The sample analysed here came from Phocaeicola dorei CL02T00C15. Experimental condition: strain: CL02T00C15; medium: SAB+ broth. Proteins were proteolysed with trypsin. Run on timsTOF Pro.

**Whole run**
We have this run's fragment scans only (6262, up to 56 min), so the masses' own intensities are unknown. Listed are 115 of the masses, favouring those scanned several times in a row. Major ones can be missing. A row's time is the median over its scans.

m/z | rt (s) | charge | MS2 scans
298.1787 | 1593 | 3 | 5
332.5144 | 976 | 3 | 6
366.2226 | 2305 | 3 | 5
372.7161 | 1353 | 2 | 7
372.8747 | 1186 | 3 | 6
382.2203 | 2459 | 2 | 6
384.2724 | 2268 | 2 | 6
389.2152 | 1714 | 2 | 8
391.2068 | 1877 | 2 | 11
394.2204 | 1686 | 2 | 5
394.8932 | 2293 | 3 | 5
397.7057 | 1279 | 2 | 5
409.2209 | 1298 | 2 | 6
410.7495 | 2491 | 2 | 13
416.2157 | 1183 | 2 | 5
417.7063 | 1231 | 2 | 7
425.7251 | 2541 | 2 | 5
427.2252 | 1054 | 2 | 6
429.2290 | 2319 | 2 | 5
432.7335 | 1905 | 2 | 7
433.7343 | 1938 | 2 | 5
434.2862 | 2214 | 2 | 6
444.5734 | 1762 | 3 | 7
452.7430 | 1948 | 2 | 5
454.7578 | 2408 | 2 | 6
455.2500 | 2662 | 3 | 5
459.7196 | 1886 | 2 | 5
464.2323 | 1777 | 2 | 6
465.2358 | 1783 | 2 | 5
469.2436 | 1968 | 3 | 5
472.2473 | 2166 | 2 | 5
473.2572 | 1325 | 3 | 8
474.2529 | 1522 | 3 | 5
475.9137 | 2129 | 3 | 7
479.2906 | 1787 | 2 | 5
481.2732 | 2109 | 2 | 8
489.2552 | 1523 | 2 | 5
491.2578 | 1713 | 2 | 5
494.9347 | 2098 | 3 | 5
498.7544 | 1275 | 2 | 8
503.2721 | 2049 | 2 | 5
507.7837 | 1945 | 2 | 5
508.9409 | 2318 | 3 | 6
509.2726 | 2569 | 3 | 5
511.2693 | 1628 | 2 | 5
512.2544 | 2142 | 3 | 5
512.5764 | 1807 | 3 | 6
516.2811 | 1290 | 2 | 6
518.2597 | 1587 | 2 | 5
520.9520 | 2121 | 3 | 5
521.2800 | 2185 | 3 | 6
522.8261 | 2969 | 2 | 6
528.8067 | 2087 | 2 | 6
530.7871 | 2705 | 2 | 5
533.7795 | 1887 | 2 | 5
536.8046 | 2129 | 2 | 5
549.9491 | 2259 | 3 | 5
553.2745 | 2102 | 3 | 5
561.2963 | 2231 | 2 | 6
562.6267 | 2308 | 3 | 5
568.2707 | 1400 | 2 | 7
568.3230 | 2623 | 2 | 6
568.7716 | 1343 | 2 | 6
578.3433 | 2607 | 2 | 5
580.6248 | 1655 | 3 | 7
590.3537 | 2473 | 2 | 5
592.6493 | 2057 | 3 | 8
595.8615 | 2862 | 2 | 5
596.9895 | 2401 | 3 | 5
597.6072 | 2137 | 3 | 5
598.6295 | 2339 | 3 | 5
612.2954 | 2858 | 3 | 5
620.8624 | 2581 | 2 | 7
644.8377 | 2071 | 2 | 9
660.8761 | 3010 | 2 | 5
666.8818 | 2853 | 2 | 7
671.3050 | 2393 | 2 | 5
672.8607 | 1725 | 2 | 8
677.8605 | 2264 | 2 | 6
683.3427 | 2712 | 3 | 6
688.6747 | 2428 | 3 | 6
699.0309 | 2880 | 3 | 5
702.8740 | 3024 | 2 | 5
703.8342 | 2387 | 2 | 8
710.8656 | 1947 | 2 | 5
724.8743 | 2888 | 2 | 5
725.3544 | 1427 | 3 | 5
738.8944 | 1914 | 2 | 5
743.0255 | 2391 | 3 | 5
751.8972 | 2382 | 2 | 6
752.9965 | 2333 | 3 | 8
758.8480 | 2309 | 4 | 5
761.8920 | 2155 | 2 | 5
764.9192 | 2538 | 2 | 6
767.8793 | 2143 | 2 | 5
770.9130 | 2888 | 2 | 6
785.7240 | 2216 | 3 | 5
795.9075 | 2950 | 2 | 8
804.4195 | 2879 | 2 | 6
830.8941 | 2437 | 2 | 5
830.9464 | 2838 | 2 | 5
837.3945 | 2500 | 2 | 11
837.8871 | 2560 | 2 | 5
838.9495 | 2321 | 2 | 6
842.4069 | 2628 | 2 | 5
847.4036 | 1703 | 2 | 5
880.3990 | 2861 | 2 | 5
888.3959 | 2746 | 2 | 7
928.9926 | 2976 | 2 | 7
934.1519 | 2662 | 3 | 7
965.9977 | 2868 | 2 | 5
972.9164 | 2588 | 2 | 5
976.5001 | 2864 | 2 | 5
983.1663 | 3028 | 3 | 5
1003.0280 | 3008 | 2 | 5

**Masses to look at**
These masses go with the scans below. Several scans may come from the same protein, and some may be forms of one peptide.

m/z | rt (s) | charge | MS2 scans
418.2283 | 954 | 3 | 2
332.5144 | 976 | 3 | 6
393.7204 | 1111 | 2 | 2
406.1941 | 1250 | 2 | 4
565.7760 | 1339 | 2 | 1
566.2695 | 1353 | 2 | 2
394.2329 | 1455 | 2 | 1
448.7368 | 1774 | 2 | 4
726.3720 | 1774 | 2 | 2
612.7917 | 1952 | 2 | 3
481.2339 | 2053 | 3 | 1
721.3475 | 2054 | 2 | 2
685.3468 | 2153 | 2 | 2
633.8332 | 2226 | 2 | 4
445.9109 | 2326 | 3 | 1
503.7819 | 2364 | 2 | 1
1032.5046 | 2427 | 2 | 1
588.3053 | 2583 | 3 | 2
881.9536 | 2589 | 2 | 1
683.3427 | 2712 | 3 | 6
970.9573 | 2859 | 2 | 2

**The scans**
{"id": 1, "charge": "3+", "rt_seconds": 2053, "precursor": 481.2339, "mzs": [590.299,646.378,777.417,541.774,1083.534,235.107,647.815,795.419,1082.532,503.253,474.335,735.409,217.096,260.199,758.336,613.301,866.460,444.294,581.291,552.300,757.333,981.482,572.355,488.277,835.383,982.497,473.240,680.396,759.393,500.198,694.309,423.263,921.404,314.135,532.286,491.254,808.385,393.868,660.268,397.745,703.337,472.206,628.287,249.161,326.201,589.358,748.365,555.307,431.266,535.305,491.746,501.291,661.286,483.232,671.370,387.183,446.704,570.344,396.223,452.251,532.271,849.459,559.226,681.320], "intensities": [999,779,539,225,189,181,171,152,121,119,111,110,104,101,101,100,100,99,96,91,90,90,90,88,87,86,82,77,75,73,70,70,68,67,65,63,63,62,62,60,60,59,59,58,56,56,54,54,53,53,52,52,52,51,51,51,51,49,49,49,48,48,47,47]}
Marked peaks: 260.199 (y2 +LK); 423.263 (y3 +Y); 552.300 (y4 +E); 680.396 (y5 +K); 795.419 (y6 +D); 866.460 (y7 +A); 981.482 (y8 +D); 491.254 (y8 2+); 1082.532 (y9 +T); 541.774 (y9 2+); 590.299 (y10 2+ +P); 393.868 (y10 3+); 647.815 (y11 2+ +D); 777.417 (y6-H2O); 581.291 (y10-H2O 2+); 235.107 (a2); 314.135 (int(DPT)); 500.198 (int(PTDAD))
Best candidate: FDPTDADKEYLK
Estimated confidence: 99%

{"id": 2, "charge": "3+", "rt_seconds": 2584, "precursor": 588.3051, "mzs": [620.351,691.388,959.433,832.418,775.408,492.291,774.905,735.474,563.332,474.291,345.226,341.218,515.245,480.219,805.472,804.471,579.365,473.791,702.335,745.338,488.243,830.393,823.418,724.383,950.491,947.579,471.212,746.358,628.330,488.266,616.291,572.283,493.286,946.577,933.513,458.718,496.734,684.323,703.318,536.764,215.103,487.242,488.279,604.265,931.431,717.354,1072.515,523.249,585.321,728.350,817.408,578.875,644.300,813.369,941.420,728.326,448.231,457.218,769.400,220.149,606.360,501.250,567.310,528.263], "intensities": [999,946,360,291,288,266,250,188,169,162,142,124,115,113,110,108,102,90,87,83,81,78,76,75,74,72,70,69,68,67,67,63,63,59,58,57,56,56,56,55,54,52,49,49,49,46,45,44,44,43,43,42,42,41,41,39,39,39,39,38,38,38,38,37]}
Marked peaks: 345.226 (y3 +GIR); 492.291 (y4 +F); 563.332 (y5 +A); 620.351 (y6 +G); 691.388 (y7 +A); 804.471 (y8 +L); 933.513 (y9 +E); 724.383 (y13 2+); 774.905 (y14 2+ +T); 832.418 (y15 2+ +D); 215.103 (b2 +VD); 702.335 (b6); 830.393 (b7 +Q); 959.433 (b8 +E); 480.219 (b8 2+); 1072.515 (b9 +L); 536.764 (b9 2+); 572.283 (b10 2+ +A); 823.418 (y15-H2O 2+); 684.323 (b6-H2O); 813.369 (b7-NH3); 941.420 (b8-H2O); 471.212 (b8-H2O 2+); 931.431 (a8); 515.245 (int(EKEQ)); 775.408 (y14 2+ isotope); 805.472 (y8 isotope)
Best candidate: VDTEKEQELAGAFGIR
Estimated confidence: 99%

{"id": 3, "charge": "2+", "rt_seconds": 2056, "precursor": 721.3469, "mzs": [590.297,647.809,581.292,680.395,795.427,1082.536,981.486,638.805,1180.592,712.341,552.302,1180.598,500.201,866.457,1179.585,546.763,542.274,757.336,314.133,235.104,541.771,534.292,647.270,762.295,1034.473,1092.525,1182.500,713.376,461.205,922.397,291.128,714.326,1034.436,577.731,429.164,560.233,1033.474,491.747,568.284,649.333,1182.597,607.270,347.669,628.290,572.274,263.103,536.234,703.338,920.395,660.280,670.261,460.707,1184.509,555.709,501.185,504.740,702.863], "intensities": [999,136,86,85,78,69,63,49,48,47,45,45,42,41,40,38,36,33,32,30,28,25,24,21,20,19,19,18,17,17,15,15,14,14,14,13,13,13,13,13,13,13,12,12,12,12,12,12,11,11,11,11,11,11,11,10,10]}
The same neutral mass as scan 1, at another charge and at about the same time. Recurring here: that scan's y5, y6, y7, y8, y9, y9 2+, y10 2+ and y11 2+.
Marked peaks: 552.302 (y4); 680.395 (y5 +K); 795.427 (y6 +D); 866.457 (y7 +A); 981.486 (y8 +D); 1082.536 (y9 +T); 541.771 (y9 2+); 1179.585 (y10 +P); 590.297 (y10 2+); 647.809 (y11 2+ +D); 263.103 (b2 +FD); 461.205 (b4 +PT); 647.270 (b6 +DA); 762.295 (b7 +D); 1182.500 (b10 +KEY); 534.292 (y4-H2O); 581.292 (y10-H2O 2+); 638.805 (y11-H2O 2+); 235.104 (a2); 712.341 (p-H2O 2+); 314.133 (int(DPT)); 429.164 (int(DPTD)); 500.201 (int(PTDAD)); 536.234 (int(DKEY)); 628.290 (int(PTDADK)); 542.274 (y9 2+ isotope); 1180.592 (y10 isotope); 1180.598 (y10 isotope)
Best candidate: FDPTDADKEYLK
Estimated confidence: 99%

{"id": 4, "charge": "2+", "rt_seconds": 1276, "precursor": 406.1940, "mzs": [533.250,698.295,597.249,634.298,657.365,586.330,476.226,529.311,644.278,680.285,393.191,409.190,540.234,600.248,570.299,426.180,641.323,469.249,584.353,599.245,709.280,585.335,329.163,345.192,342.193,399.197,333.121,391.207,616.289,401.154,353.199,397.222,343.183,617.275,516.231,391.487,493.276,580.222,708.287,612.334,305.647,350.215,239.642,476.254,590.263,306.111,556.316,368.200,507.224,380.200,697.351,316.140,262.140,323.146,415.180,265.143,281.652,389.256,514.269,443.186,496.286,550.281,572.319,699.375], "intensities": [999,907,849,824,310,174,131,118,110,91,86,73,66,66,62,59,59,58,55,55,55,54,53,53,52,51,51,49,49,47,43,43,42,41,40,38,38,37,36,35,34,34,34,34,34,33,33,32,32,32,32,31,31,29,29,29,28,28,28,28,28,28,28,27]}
Marked peaks: 409.190 (y3 +SM(+15.99)R); 540.234 (y4 +M); 597.249 (y5 +G); 698.295 (y6 +T); 476.226 (y4-CH4SO); 533.250 (y5-CH4SO); 580.222 (y5-NH3); 634.298 (y6-CH4SO); 680.285 (y6-H2O)
Best candidate: LTGMSM(+15.99)R
Estimated confidence: 55%
Not ruled out: LTGM(+15.99)SMR (45%)

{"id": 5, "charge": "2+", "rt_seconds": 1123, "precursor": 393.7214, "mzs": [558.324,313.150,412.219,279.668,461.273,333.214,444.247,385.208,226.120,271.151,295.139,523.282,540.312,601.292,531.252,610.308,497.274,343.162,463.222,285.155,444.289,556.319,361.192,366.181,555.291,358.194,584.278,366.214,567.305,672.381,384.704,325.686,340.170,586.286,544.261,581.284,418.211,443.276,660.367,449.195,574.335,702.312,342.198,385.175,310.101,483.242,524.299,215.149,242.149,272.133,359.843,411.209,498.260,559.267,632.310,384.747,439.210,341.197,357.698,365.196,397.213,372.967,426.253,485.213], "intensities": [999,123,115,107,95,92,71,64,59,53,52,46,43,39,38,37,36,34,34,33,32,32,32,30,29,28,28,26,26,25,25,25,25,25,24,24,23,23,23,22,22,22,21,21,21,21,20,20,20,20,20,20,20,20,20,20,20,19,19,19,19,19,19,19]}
Marked peaks: 333.214 (y3 +SVK); 461.273 (y4 +Q); 558.324 (y5 +P); 279.668 (y5 2+); 444.247 (y4-NH3); 540.312 (y5-H2O); 271.151 (y5-NH3 2+); 385.208 (p-NH3 2+); 226.120 (int(PQ)); 295.139 (int(PQS-H2O)); 313.150 (int(PQS)); 412.219 (int(VPQS))
Best candidate: EVPQSVK
Estimated confidence: 80%

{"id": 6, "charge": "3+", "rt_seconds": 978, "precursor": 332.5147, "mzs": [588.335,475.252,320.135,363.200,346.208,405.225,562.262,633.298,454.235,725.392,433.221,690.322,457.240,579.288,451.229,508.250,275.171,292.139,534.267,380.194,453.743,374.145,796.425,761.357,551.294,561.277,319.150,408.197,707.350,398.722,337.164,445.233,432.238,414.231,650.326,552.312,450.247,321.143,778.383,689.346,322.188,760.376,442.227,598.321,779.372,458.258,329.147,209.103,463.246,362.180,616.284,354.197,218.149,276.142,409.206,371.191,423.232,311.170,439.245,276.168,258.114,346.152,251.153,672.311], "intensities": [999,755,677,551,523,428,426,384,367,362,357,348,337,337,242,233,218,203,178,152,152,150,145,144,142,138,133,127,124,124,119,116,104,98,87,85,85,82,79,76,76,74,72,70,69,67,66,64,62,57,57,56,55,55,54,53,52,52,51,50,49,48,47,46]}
Marked peaks: 218.149 (y2 +AK); 275.171 (y3 +G); 346.208 (y4 +A); 475.252 (y5 +E); 588.335 (y6 +I); 725.392 (y7 +H); 363.200 (y7 2+); 796.425 (y8 +A); 398.722 (y8 2+); 408.197 (b4); 650.326 (b6 +IE); 778.383 (b8 +AG); 457.240 (y5-H2O); 354.197 (y7-H2O 2+); 453.743 (y9-H2O 2+); 454.235 (y9-NH3 2+); 633.298 (b6-NH3); 760.376 (b8-H2O); 761.357 (b8-NH3); 209.103 (int(AH)); 322.188 (int(AHI)); 329.147 (int(EAGA)); 337.164 (int(QAH)); 362.180 (int(HIE-H2O)); 371.191 (int(IEAG)); 380.194 (int(HIE)); 450.247 (int(QAHI)); 451.229 (int(AHIE))
Best candidate: AQAHIEAGAK
Estimated confidence: 99%

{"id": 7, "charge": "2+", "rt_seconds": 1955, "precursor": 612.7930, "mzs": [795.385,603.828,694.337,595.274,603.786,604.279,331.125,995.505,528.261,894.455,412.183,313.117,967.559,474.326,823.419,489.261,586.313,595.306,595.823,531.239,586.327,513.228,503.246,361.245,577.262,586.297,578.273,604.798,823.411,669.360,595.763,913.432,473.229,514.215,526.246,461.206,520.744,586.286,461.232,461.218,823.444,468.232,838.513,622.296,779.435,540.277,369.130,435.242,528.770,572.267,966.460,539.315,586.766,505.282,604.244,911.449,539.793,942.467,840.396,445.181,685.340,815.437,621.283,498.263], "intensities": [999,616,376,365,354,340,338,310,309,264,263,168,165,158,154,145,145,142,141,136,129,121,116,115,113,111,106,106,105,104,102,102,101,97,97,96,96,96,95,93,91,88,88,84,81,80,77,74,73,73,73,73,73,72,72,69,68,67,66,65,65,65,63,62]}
Marked peaks: 595.274 (y5); 694.337 (y6 +V); 795.385 (y7 +T); 894.455 (y8 +V); 995.505 (y9 +T); 498.263 (y9 2+); 331.125 (b3 +NDT); 531.239 (b5 +VT); 577.262 (y5-H2O); 313.117 (b3-H2O); 412.183 (b4-H2O); 513.228 (b5-H2O); 514.215 (b5-NH3); 503.246 (a5); 603.786 (p-H2O 2+); 604.279 (p-NH3 2+)
Best candidate: NDTVTVEDGFK
Estimated confidence: 99%
Probably mixed in: EQENLHLTLK, charge 2, m/z 612.83; its peaks: 361.245 (y3); 474.326 (y4); 838.513 (y7); 967.559 (y8)

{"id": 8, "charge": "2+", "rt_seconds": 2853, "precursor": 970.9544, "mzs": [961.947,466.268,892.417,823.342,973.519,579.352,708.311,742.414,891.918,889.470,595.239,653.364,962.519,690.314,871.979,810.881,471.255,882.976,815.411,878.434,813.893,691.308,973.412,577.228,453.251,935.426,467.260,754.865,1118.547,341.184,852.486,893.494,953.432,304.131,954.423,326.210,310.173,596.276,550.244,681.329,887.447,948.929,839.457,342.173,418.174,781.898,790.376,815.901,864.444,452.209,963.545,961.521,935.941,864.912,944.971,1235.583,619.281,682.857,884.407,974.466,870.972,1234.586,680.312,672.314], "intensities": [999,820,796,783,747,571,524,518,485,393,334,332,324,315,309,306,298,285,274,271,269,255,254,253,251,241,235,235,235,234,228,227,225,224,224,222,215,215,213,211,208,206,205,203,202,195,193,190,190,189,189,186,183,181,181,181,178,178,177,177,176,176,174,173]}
Marked peaks: 310.173 (y2 +YK); 466.268 (y4 +GV); 579.352 (y5 +L); 742.414 (y6 +Y); 889.470 (y7 +F); 1118.547 (y9 +NN(+0.98)); 891.918 (y15 2+); 935.426 (y16 2+ +S); 595.239 (b6); 708.311 (b7 +L); 823.342 (b8 +D); 304.131 (b3-H2O); 577.228 (b6-H2O); 690.314 (b7-H2O); 961.947 (p-H2O 2+); 892.417 (y15 2+ isotope)
Best candidate: ASYGTDLDNN(+0.98)FYLGVYK
Estimated confidence: 80%
Not ruled out: ASYGTDLDN(+0.98)NFYLGVYK (15%)

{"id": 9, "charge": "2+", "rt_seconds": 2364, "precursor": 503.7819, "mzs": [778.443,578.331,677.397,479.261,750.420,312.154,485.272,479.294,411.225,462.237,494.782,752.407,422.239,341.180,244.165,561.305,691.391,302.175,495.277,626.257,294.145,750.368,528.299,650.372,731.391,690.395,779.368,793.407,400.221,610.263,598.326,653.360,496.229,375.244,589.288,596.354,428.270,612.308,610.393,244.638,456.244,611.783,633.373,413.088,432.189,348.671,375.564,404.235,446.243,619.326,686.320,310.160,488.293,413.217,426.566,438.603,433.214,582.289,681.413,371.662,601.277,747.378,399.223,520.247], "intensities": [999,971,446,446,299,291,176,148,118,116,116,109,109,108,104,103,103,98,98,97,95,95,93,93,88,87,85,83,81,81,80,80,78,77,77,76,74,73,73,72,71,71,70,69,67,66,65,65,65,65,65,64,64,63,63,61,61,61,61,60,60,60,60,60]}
Marked peaks: 422.239 (y3 +QFK); 479.261 (y4 +G); 578.331 (y5 +V); 677.397 (y6 +V); 778.443 (y7 +T); 528.299 (b5); 462.237 (y4-NH3); 561.305 (y5-NH3); 312.154 (b3-H2O); 411.225 (b4-H2O); 302.175 (a3); 494.782 (p-H2O 2+)
Best candidate: DITVVGQFK
Estimated confidence: 99%

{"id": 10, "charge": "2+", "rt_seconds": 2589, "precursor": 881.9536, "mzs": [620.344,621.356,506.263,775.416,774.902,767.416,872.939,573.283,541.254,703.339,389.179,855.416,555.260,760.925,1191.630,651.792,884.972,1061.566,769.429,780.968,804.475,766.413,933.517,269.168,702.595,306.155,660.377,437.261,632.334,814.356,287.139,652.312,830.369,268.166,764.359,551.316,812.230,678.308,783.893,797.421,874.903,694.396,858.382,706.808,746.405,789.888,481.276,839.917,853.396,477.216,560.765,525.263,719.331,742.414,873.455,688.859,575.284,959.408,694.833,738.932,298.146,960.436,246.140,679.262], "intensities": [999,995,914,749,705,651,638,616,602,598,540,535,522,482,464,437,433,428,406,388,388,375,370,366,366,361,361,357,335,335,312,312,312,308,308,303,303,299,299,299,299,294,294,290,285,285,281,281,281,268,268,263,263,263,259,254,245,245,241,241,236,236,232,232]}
The same neutral mass as scan 2, in a different charge state and at about the same time. The peaks in common include scan 2's y6, y8, y9 and y14 2+.
Marked peaks: 620.344 (y6); 804.475 (y8 +LA); 933.517 (y9 +E); 1061.566 (y10 +Q); 774.902 (y14 2+); 573.283 (b5); 830.369 (b7 +EQ); 959.408 (b8 +E); 872.939 (p-H2O 2+); 873.455 (p-NH3 2+)
Best candidate: VDTEKEQELAGAFGIR
Estimated confidence: 90%

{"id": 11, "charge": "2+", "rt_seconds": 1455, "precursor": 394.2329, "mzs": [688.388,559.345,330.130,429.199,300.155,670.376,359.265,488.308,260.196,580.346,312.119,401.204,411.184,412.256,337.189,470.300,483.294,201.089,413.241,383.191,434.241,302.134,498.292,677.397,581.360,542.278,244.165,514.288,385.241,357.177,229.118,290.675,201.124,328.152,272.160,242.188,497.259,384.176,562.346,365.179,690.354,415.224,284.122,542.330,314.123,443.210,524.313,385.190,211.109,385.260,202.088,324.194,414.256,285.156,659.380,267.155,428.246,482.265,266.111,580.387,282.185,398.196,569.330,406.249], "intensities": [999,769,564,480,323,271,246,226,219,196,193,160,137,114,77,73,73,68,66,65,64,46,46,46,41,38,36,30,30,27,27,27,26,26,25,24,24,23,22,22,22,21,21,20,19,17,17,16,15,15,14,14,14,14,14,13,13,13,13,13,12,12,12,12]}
Marked peaks: 260.196 (y2 +IK); 359.265 (y3 +V); 488.308 (y4 +E); 559.345 (y5 +A); 688.388 (y6 +E); 229.118 (b2 +VE); 300.155 (b3 +A); 429.199 (b4 +E); 242.188 (y2-H2O); 470.300 (y4-H2O); 670.376 (y6-H2O); 211.109 (b2-H2O); 411.184 (b4-H2O); 201.124 (a2); 272.160 (a3); 401.204 (a4); 312.119 (int(EAE-H2O)); 330.130 (int(EAE)); 413.241 (int(AEVI))
Best candidate: VEAEVIK
Estimated confidence: 99%

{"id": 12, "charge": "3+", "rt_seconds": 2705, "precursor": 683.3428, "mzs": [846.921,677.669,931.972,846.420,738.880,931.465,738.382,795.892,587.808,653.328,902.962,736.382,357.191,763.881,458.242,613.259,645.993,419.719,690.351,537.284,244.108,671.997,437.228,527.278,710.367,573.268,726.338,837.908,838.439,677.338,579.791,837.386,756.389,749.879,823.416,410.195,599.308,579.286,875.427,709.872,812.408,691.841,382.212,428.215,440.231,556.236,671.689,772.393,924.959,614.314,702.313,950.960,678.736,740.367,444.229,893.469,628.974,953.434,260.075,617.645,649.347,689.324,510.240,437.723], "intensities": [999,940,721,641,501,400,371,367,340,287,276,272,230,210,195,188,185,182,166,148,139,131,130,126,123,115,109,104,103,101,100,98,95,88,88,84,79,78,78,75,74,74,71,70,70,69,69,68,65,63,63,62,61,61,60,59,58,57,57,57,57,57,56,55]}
Marked peaks: 649.347 (y6); 736.382 (y7 +S); 437.228 (y8 2+ +H); 537.284 (y10 2+ +TV); 587.808 (y11 2+ +T); 653.328 (y12 2+ +M); 709.872 (y13 2+ +L); 738.382 (y14 2+ +G); 795.892 (y15 2+ +D); 846.420 (y16 2+ +T); 902.962 (y17 2+ +I); 931.465 (y18 2+ +G); 244.108 (b2 +WG); 357.191 (b3 +I); 458.242 (b4 +T); 573.268 (b5 +D); 837.908 (y16-NH3 2+); 440.231 (b4-H2O); 677.338 (p-H2O 3+); 677.669 (p-NH3 3+); 710.367 (y13 2+ isotope); 738.880 (y14 2+ isotope); 846.921 (y16 2+ isotope); 931.972 (y18 2+ isotope)
Best candidate: WGITDGLMTTVHSTTATQK
Estimated confidence: 99%

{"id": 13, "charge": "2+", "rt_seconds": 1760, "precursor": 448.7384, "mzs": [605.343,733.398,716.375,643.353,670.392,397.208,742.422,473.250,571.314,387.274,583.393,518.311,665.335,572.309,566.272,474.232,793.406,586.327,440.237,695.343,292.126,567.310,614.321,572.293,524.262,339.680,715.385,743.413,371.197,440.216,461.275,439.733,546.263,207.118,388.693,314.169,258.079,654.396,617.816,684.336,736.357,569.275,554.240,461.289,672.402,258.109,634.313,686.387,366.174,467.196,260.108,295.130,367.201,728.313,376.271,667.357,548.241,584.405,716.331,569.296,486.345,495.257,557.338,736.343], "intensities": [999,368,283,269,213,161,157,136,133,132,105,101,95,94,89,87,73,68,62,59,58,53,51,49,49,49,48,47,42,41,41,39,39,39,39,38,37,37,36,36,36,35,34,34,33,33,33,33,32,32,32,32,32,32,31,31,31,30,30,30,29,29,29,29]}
Marked peaks: 387.274 (y3 +IVR); 518.311 (y4 +M); 605.343 (y5 +S); 733.398 (y6 +Q); 367.201 (y6 2+); 292.126 (b2 +YQ); 715.385 (y6-H2O); 716.375 (y6-NH3); 439.733 (p-H2O 2+); 440.216 (p-NH3 2+)
Best candidate: YQSMIVR
Estimated confidence: 95%

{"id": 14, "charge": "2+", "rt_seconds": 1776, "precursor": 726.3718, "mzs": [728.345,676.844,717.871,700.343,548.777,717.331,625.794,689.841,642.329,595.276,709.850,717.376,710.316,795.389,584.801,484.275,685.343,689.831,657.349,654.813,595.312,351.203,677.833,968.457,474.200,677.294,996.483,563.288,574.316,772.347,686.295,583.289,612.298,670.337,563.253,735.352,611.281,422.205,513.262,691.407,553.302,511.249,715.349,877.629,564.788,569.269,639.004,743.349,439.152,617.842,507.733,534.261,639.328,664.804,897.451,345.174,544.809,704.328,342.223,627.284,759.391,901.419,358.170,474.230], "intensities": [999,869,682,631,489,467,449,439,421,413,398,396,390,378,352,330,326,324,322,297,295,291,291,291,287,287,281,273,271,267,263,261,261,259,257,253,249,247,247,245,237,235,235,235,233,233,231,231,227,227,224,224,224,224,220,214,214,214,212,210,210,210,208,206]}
Marked peaks: 351.203 (y3 +GFK); 595.276 (y5 +ED); 795.389 (y7 +TV); 676.844 (y12 2+); 657.349 (b6); 717.376 (p-H2O 2+); 717.871 (p-NH3 2+)
Best candidate: VKNDTVTVEDGFK
Estimated confidence: 90%

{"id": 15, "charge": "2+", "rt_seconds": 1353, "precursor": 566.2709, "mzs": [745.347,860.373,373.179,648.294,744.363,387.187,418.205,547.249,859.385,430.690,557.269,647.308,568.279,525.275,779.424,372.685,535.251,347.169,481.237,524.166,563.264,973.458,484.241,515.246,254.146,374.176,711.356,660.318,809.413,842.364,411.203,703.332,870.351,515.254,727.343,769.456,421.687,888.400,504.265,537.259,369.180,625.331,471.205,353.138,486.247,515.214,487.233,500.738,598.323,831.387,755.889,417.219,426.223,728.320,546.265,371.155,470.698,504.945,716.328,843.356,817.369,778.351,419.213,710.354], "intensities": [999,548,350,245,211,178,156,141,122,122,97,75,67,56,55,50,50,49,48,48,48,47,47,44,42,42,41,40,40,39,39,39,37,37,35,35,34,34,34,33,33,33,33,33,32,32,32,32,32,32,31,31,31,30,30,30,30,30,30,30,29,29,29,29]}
Marked peaks: 347.169 (y3 +N(+0.98)GR); 418.205 (y4 +A); 547.249 (y5 +E); 648.294 (y6 +T); 745.347 (y7 +P); 373.179 (y7 2+); 860.373 (y8 +D); 430.690 (y8 2+); 973.458 (y9 +I); 487.233 (y9 2+); 387.187 (b4); 484.241 (b5 +P); 727.343 (y7-H2O); 728.320 (y7-NH3); 842.364 (y8-H2O); 843.356 (y8-NH3); 421.687 (y8-H2O 2+); 254.146 (b3-H2O); 369.180 (b4-H2O); 557.269 (p-H2O 2+)
Best candidate: GTIDPTEAN(+0.98)GR
Estimated confidence: 90%

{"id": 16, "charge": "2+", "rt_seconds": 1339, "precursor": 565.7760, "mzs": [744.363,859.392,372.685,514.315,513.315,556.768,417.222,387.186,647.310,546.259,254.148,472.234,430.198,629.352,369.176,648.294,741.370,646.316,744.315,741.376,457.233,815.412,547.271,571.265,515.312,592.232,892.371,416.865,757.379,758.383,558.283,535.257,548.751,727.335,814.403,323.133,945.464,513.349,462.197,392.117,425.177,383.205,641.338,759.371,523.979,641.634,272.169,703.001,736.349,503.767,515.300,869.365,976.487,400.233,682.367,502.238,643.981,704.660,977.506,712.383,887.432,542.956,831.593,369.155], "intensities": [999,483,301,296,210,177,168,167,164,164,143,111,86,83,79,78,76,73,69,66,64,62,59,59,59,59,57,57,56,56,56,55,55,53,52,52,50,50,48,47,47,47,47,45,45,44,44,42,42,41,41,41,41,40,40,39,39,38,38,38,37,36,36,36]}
Relative to scan 15, the neutral mass is about 0.99 Da lighter. Shared peaks include scan 15's b4. Shifted by that mass, divided by the ion's charge: scan 15's y4 to 417.222, y5 to 546.259, y6 to 647.310, y7 to 744.363, y7 2+ to 372.685.
Marked peaks: 417.222 (y4); 546.259 (y5 +E); 647.310 (y6 +T); 744.363 (y7 +P); 372.685 (y7 2+); 859.392 (y8 +D); 430.198 (y8 2+); 387.186 (b4); 727.335 (y7-NH3); 254.148 (b3-H2O); 369.176 (b4-H2O); 556.768 (p-H2O 2+)
Best candidate: GTIDPTEANGR
Estimated confidence: 99%

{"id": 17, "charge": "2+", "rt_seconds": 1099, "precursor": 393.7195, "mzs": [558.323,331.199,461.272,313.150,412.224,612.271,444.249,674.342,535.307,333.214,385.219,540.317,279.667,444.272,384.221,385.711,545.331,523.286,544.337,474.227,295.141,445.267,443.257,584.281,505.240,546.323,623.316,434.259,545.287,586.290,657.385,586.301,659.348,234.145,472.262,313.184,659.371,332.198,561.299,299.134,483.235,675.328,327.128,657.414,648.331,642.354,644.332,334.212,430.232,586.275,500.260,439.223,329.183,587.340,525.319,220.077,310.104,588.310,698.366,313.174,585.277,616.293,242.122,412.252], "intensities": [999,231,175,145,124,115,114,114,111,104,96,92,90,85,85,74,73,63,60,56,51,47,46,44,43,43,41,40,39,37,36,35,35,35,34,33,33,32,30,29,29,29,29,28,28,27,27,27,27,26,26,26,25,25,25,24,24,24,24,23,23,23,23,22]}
Marked peaks: 333.214 (y3 +SVK); 461.272 (y4 +Q); 558.323 (y5 +P); 279.667 (y5 2+); 657.385 (y6 +V); 443.257 (y4-H2O); 444.249 (y4-NH3); 540.317 (y5-H2O); 295.141 (int(PQS-H2O)); 313.150 (int(PQS))
Best candidate: EVPQSVK
Estimated confidence: 95%

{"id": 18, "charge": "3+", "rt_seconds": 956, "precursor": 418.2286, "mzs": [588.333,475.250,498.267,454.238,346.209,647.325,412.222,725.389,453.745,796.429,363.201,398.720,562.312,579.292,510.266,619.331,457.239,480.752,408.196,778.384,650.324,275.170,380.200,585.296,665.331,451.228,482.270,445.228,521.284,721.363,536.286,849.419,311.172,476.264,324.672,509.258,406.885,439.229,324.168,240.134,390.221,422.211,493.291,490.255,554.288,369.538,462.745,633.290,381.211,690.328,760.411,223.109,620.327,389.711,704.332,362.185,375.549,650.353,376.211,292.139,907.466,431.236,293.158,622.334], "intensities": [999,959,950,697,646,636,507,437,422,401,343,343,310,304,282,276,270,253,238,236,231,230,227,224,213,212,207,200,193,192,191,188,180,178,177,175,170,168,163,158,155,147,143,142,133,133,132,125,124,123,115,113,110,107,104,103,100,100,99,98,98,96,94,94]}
Compared with scan 6, this peptide measures about 257.14 Da heavier. Recurring here: that scan's y3, y4, y5, y6, y7, y7 2+, y8 and y8 2+. Shifted by that mass: that scan's b4 to 665.331 (b6 here), b6 to 907.466 (b8 here).
Marked peaks: 275.170 (y3 +GAK); 346.209 (y4 +A); 475.250 (y5 +E); 588.333 (y6 +I); 725.389 (y7 +H); 363.201 (y7 2+); 796.429 (y8 +A); 398.720 (y8 2+); 462.745 (y9 2+ +Q); 498.267 (y10 2+ +A); 562.312 (y11 2+ +K); 457.239 (b4); 665.331 (b6 +AH); 389.711 (b7 2+ +I); 907.466 (b8 +E); 454.238 (b8 2+); 453.745 (y9-H2O 2+); 240.134 (b2-H2O); 311.172 (b3-H2O); 439.229 (b4-H2O); 510.266 (b5-H2O); 647.325 (b6-H2O); 324.168 (b6-H2O 2+); 760.411 (b7-H2O); 445.228 (b8-H2O 2+); 480.752 (b9-H2O 2+); 509.258 (b10-H2O 2+); 412.222 (p-H2O 3+); 408.196 (int(AQAH)); 451.228 (int(AHIE))
Best candidate: EKAQAHIEAGAK
Estimated confidence: 99%

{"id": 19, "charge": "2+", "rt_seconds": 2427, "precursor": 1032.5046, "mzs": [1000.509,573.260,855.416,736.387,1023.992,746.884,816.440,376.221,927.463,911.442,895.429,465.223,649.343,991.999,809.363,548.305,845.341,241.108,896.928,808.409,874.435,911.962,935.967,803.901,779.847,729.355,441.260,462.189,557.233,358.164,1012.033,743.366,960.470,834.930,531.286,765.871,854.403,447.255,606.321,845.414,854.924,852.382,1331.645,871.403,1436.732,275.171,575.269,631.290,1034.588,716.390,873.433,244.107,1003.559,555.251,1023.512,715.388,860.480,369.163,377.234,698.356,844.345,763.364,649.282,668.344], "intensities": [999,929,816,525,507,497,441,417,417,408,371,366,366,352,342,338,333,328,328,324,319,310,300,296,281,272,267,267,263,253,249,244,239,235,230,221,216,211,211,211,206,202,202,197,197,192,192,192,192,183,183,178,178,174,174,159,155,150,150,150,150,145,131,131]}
Compared with scan 12, this peptide measures about 15.99 Da heavier. Recurring here: that scan's b2, b5, y6 and y7. Moved by the same mass, divided by the ion's charge: that scan's y15 2+ to 803.901, y16 2+ to 854.403.
Marked peaks: 275.171 (y2 +QK); 376.221 (y3 +T); 447.255 (y4 +A); 548.305 (y5 +T); 649.343 (y6 +T); 736.387 (y7 +S); 873.433 (y8 +H); 803.901 (y15 2+); 854.403 (y16 2+ +T); 244.107 (b2 +WG); 573.260 (b5 +ITD); 743.366 (b7 +GL); 895.429 (b17 2+); 531.286 (y5-NH3); 855.416 (y8-H2O); 845.414 (y16-H2O 2+); 555.251 (b5-H2O); 1000.509 (p-CH4SO 2+); 1023.512 (p-H2O 2+); 1023.992 (p-NH3 2+)
Best candidate: WGITDGLM(+15.99)TTVHSTTATQK
Estimated confidence: 99%

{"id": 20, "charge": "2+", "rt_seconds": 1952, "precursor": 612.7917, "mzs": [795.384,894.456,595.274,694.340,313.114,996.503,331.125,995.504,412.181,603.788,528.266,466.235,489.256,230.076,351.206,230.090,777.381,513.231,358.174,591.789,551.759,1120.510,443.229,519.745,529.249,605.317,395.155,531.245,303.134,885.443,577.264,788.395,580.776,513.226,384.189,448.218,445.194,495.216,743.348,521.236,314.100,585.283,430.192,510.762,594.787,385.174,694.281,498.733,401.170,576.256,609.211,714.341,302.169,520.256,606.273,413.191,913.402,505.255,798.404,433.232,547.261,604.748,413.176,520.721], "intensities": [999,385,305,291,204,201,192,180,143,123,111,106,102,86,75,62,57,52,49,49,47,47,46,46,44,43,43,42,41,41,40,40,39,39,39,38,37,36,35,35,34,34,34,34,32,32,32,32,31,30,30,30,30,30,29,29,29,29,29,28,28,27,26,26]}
The same precursor as scan 7 and at about the same time. Shared peaks include scan 7's b3, b5, y5, y6, y7, y8 and y9.
Marked peaks: 351.206 (y3 +GFK); 466.235 (y4 +D); 595.274 (y5 +E); 694.340 (y6 +V); 795.384 (y7 +T); 894.456 (y8 +V); 995.504 (y9 +T); 230.076 (b2 +ND); 331.125 (b3 +T); 430.192 (b4 +V); 531.245 (b5 +T); 448.218 (y4-H2O); 577.264 (y5-H2O); 777.381 (y7-H2O); 489.256 (y9-H2O 2+); 547.261 (y10-NH3 2+); 313.114 (b3-H2O); 314.100 (b3-NH3); 412.181 (b4-H2O); 513.231 (b5-H2O); 913.402 (b9-H2O); 303.134 (a3); 603.788 (p-H2O 2+); 302.169 (int(TVT)); 445.194 (int(TVED)); 996.503 (y9 isotope)
Best candidate: NDTVTVEDGFK
Estimated confidence: 99%

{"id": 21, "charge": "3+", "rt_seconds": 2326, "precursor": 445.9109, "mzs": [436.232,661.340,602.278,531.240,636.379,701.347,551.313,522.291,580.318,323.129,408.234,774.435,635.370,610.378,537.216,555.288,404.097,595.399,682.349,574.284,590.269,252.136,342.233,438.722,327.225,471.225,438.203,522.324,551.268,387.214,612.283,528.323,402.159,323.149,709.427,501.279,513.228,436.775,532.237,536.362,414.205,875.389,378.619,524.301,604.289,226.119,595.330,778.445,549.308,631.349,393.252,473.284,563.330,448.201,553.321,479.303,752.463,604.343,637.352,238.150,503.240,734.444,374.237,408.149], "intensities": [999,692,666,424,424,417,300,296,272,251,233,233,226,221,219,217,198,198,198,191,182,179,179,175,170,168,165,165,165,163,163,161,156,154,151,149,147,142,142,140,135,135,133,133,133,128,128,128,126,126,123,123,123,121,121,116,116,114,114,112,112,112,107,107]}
Marked peaks: 393.252 (y3 +VFK); 522.291 (y4 +E); 635.370 (y5 +I); 734.444 (y6 +V); 531.240 (b5); 602.278 (b6 +A); 701.347 (b7 +V); 513.228 (b5-H2O); 574.284 (a6)
Best candidate: KGESEAVIEVFK
Estimated confidence: 90%

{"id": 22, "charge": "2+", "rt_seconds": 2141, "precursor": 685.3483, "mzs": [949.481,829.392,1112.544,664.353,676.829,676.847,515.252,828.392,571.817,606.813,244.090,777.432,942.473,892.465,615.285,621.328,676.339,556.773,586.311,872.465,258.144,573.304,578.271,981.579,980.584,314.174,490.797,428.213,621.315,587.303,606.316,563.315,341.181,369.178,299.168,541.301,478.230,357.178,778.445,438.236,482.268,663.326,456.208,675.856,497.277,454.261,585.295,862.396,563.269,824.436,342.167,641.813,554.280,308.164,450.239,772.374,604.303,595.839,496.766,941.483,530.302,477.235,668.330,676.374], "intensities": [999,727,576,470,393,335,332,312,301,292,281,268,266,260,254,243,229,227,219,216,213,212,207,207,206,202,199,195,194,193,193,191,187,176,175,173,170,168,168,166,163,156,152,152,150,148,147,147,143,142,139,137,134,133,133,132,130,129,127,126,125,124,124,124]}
Marked peaks: 664.353 (y6); 777.432 (y7 +I); 892.465 (y8 +D); 949.481 (y9 +G); 1112.544 (y10 +Y); 556.773 (y10 2+); 606.316 (y11 2+ +V); 258.144 (b3 +SAV); 478.230 (b5 +YG); 862.396 (b9-H2O); 676.339 (p-H2O 2+); 676.829 (p-NH3 2+); 676.847 (p-H2O 2+ isotope)
Best candidate: SAVYGDISSTELK
Estimated confidence: 50%
Not ruled out: SAVYGDLSSTELK (50%)

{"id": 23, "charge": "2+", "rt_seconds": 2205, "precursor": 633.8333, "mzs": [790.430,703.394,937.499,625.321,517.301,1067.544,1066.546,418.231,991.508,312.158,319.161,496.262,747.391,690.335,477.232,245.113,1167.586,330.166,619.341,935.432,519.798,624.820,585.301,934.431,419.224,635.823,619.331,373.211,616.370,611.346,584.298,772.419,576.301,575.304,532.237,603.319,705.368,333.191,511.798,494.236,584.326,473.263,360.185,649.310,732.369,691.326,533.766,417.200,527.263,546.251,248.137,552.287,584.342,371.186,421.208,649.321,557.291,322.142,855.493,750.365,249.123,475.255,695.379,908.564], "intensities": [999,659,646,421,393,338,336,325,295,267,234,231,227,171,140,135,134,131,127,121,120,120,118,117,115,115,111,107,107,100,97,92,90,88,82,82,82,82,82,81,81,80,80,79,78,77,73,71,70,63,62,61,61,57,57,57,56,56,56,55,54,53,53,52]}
Marked peaks: 319.161 (y3 +DGK); 418.231 (y4 +V); 517.301 (y5 +V); 616.370 (y6 +V); 703.394 (y7 +S); 790.430 (y8 +S); 937.499 (y9 +F); 1066.546 (y10 +E); 533.766 (y10 2+); 1167.586 (y11 +T); 584.298 (y11 2+); 330.166 (b3 +VTE); 477.232 (b4 +F); 750.365 (b7 +SSV); 772.419 (y8-H2O); 575.304 (y11-H2O 2+); 312.158 (b3-H2O); 546.251 (b5-H2O); 732.369 (b7-H2O); 624.820 (p-H2O 2+); 625.321 (p-NH3 2+); 322.142 (int(FSS)); 421.208 (int(FSSV)); 1067.544 (y10 isotope)
Best candidate: VTEFSSVVVDGK
Estimated confidence: 99%

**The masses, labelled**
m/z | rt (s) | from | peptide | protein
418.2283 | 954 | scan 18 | EKAQAHIEAGAK | gap
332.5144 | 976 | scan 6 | AQAHIEAGAK | gap
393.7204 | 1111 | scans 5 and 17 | EVPQSVK | Uncharacterized protein (A0A076ILE5)
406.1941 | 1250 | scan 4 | LTGMSM(+15.99)R (site uncertain) | gap
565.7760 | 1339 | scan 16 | GTIDPTEANGR | DUF4374 domain-containing protein (A0AA95HMH8)
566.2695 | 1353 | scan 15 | GTIDPTEAN(+0.98)GR | DUF4374 domain-containing protein (A0AA95HMH8)
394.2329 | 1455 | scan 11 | VEAEVIK | DUF4374 domain-containing protein (A0AA95HMH8)
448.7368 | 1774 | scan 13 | YQSMIVR | DUF4374 domain-containing protein (A0AA95HMH8)
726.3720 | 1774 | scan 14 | VKNDTVTVEDGFK | Uncharacterized protein (A0A076ILE5)
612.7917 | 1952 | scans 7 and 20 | NDTVTVEDGFK | Uncharacterized protein (A0A076ILE5)
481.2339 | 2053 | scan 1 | FDPTDADKEYLK | DUF4374 domain-containing protein (A0AA95HMH8)
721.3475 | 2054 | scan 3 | FDPTDADKEYLK | DUF4374 domain-containing protein (A0AA95HMH8)
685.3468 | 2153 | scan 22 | SAVYGDISSTELK (I or L uncertain) | Redoxin domain-containing protein (A0A076IY34)
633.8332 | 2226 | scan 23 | VTEFSSVVVDGK | DUF4374 domain-containing protein (A0AA95HMH8)
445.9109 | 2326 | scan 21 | KGESEAVIEVFK | guaA2
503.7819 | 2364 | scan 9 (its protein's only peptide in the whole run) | DITVVGQFK | ileS (rests on one peptide)
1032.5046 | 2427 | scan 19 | WGITDGLM(+15.99)TTVHSTTATQK | gap
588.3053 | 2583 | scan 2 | VDTEKEQELAGAFGIR | trxA
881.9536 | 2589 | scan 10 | VDTEKEQELAGAFGIR | trxA
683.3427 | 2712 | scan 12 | WGITDGLMTTVHSTTATQK | gap
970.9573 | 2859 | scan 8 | ASYGTDLDNN(+0.98)FYLGVYK (site uncertain) | DUF4374 domain-containing protein (A0AA95HMH8)

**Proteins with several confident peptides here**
- Scans 1, 3, 8, 11, 13, 15, 16 and 23: 6 peptides of DUF4374 domain-containing protein (QNN11_04195, A0AA95HMH8). These scans cover residues 62-72, 159-170, 227-262 and 445-451 of its 459 residues.
- Scans 4, 6, 12, 18 and 19: 4 peptides of Glyceraldehyde-3-phosphate dehydrogenase (gap, A0A076J4V9). These scans cover residues 105-116, 168-186 and 228-234 of its 336 residues.
- Scans 7, 14, 17 and 20: 3 peptides of Uncharacterized protein (CE91St7_28450, A0A076ILE5). These scans cover residues 26-38 and 44-50 of its 107 residues. Scan 5 may belong here too.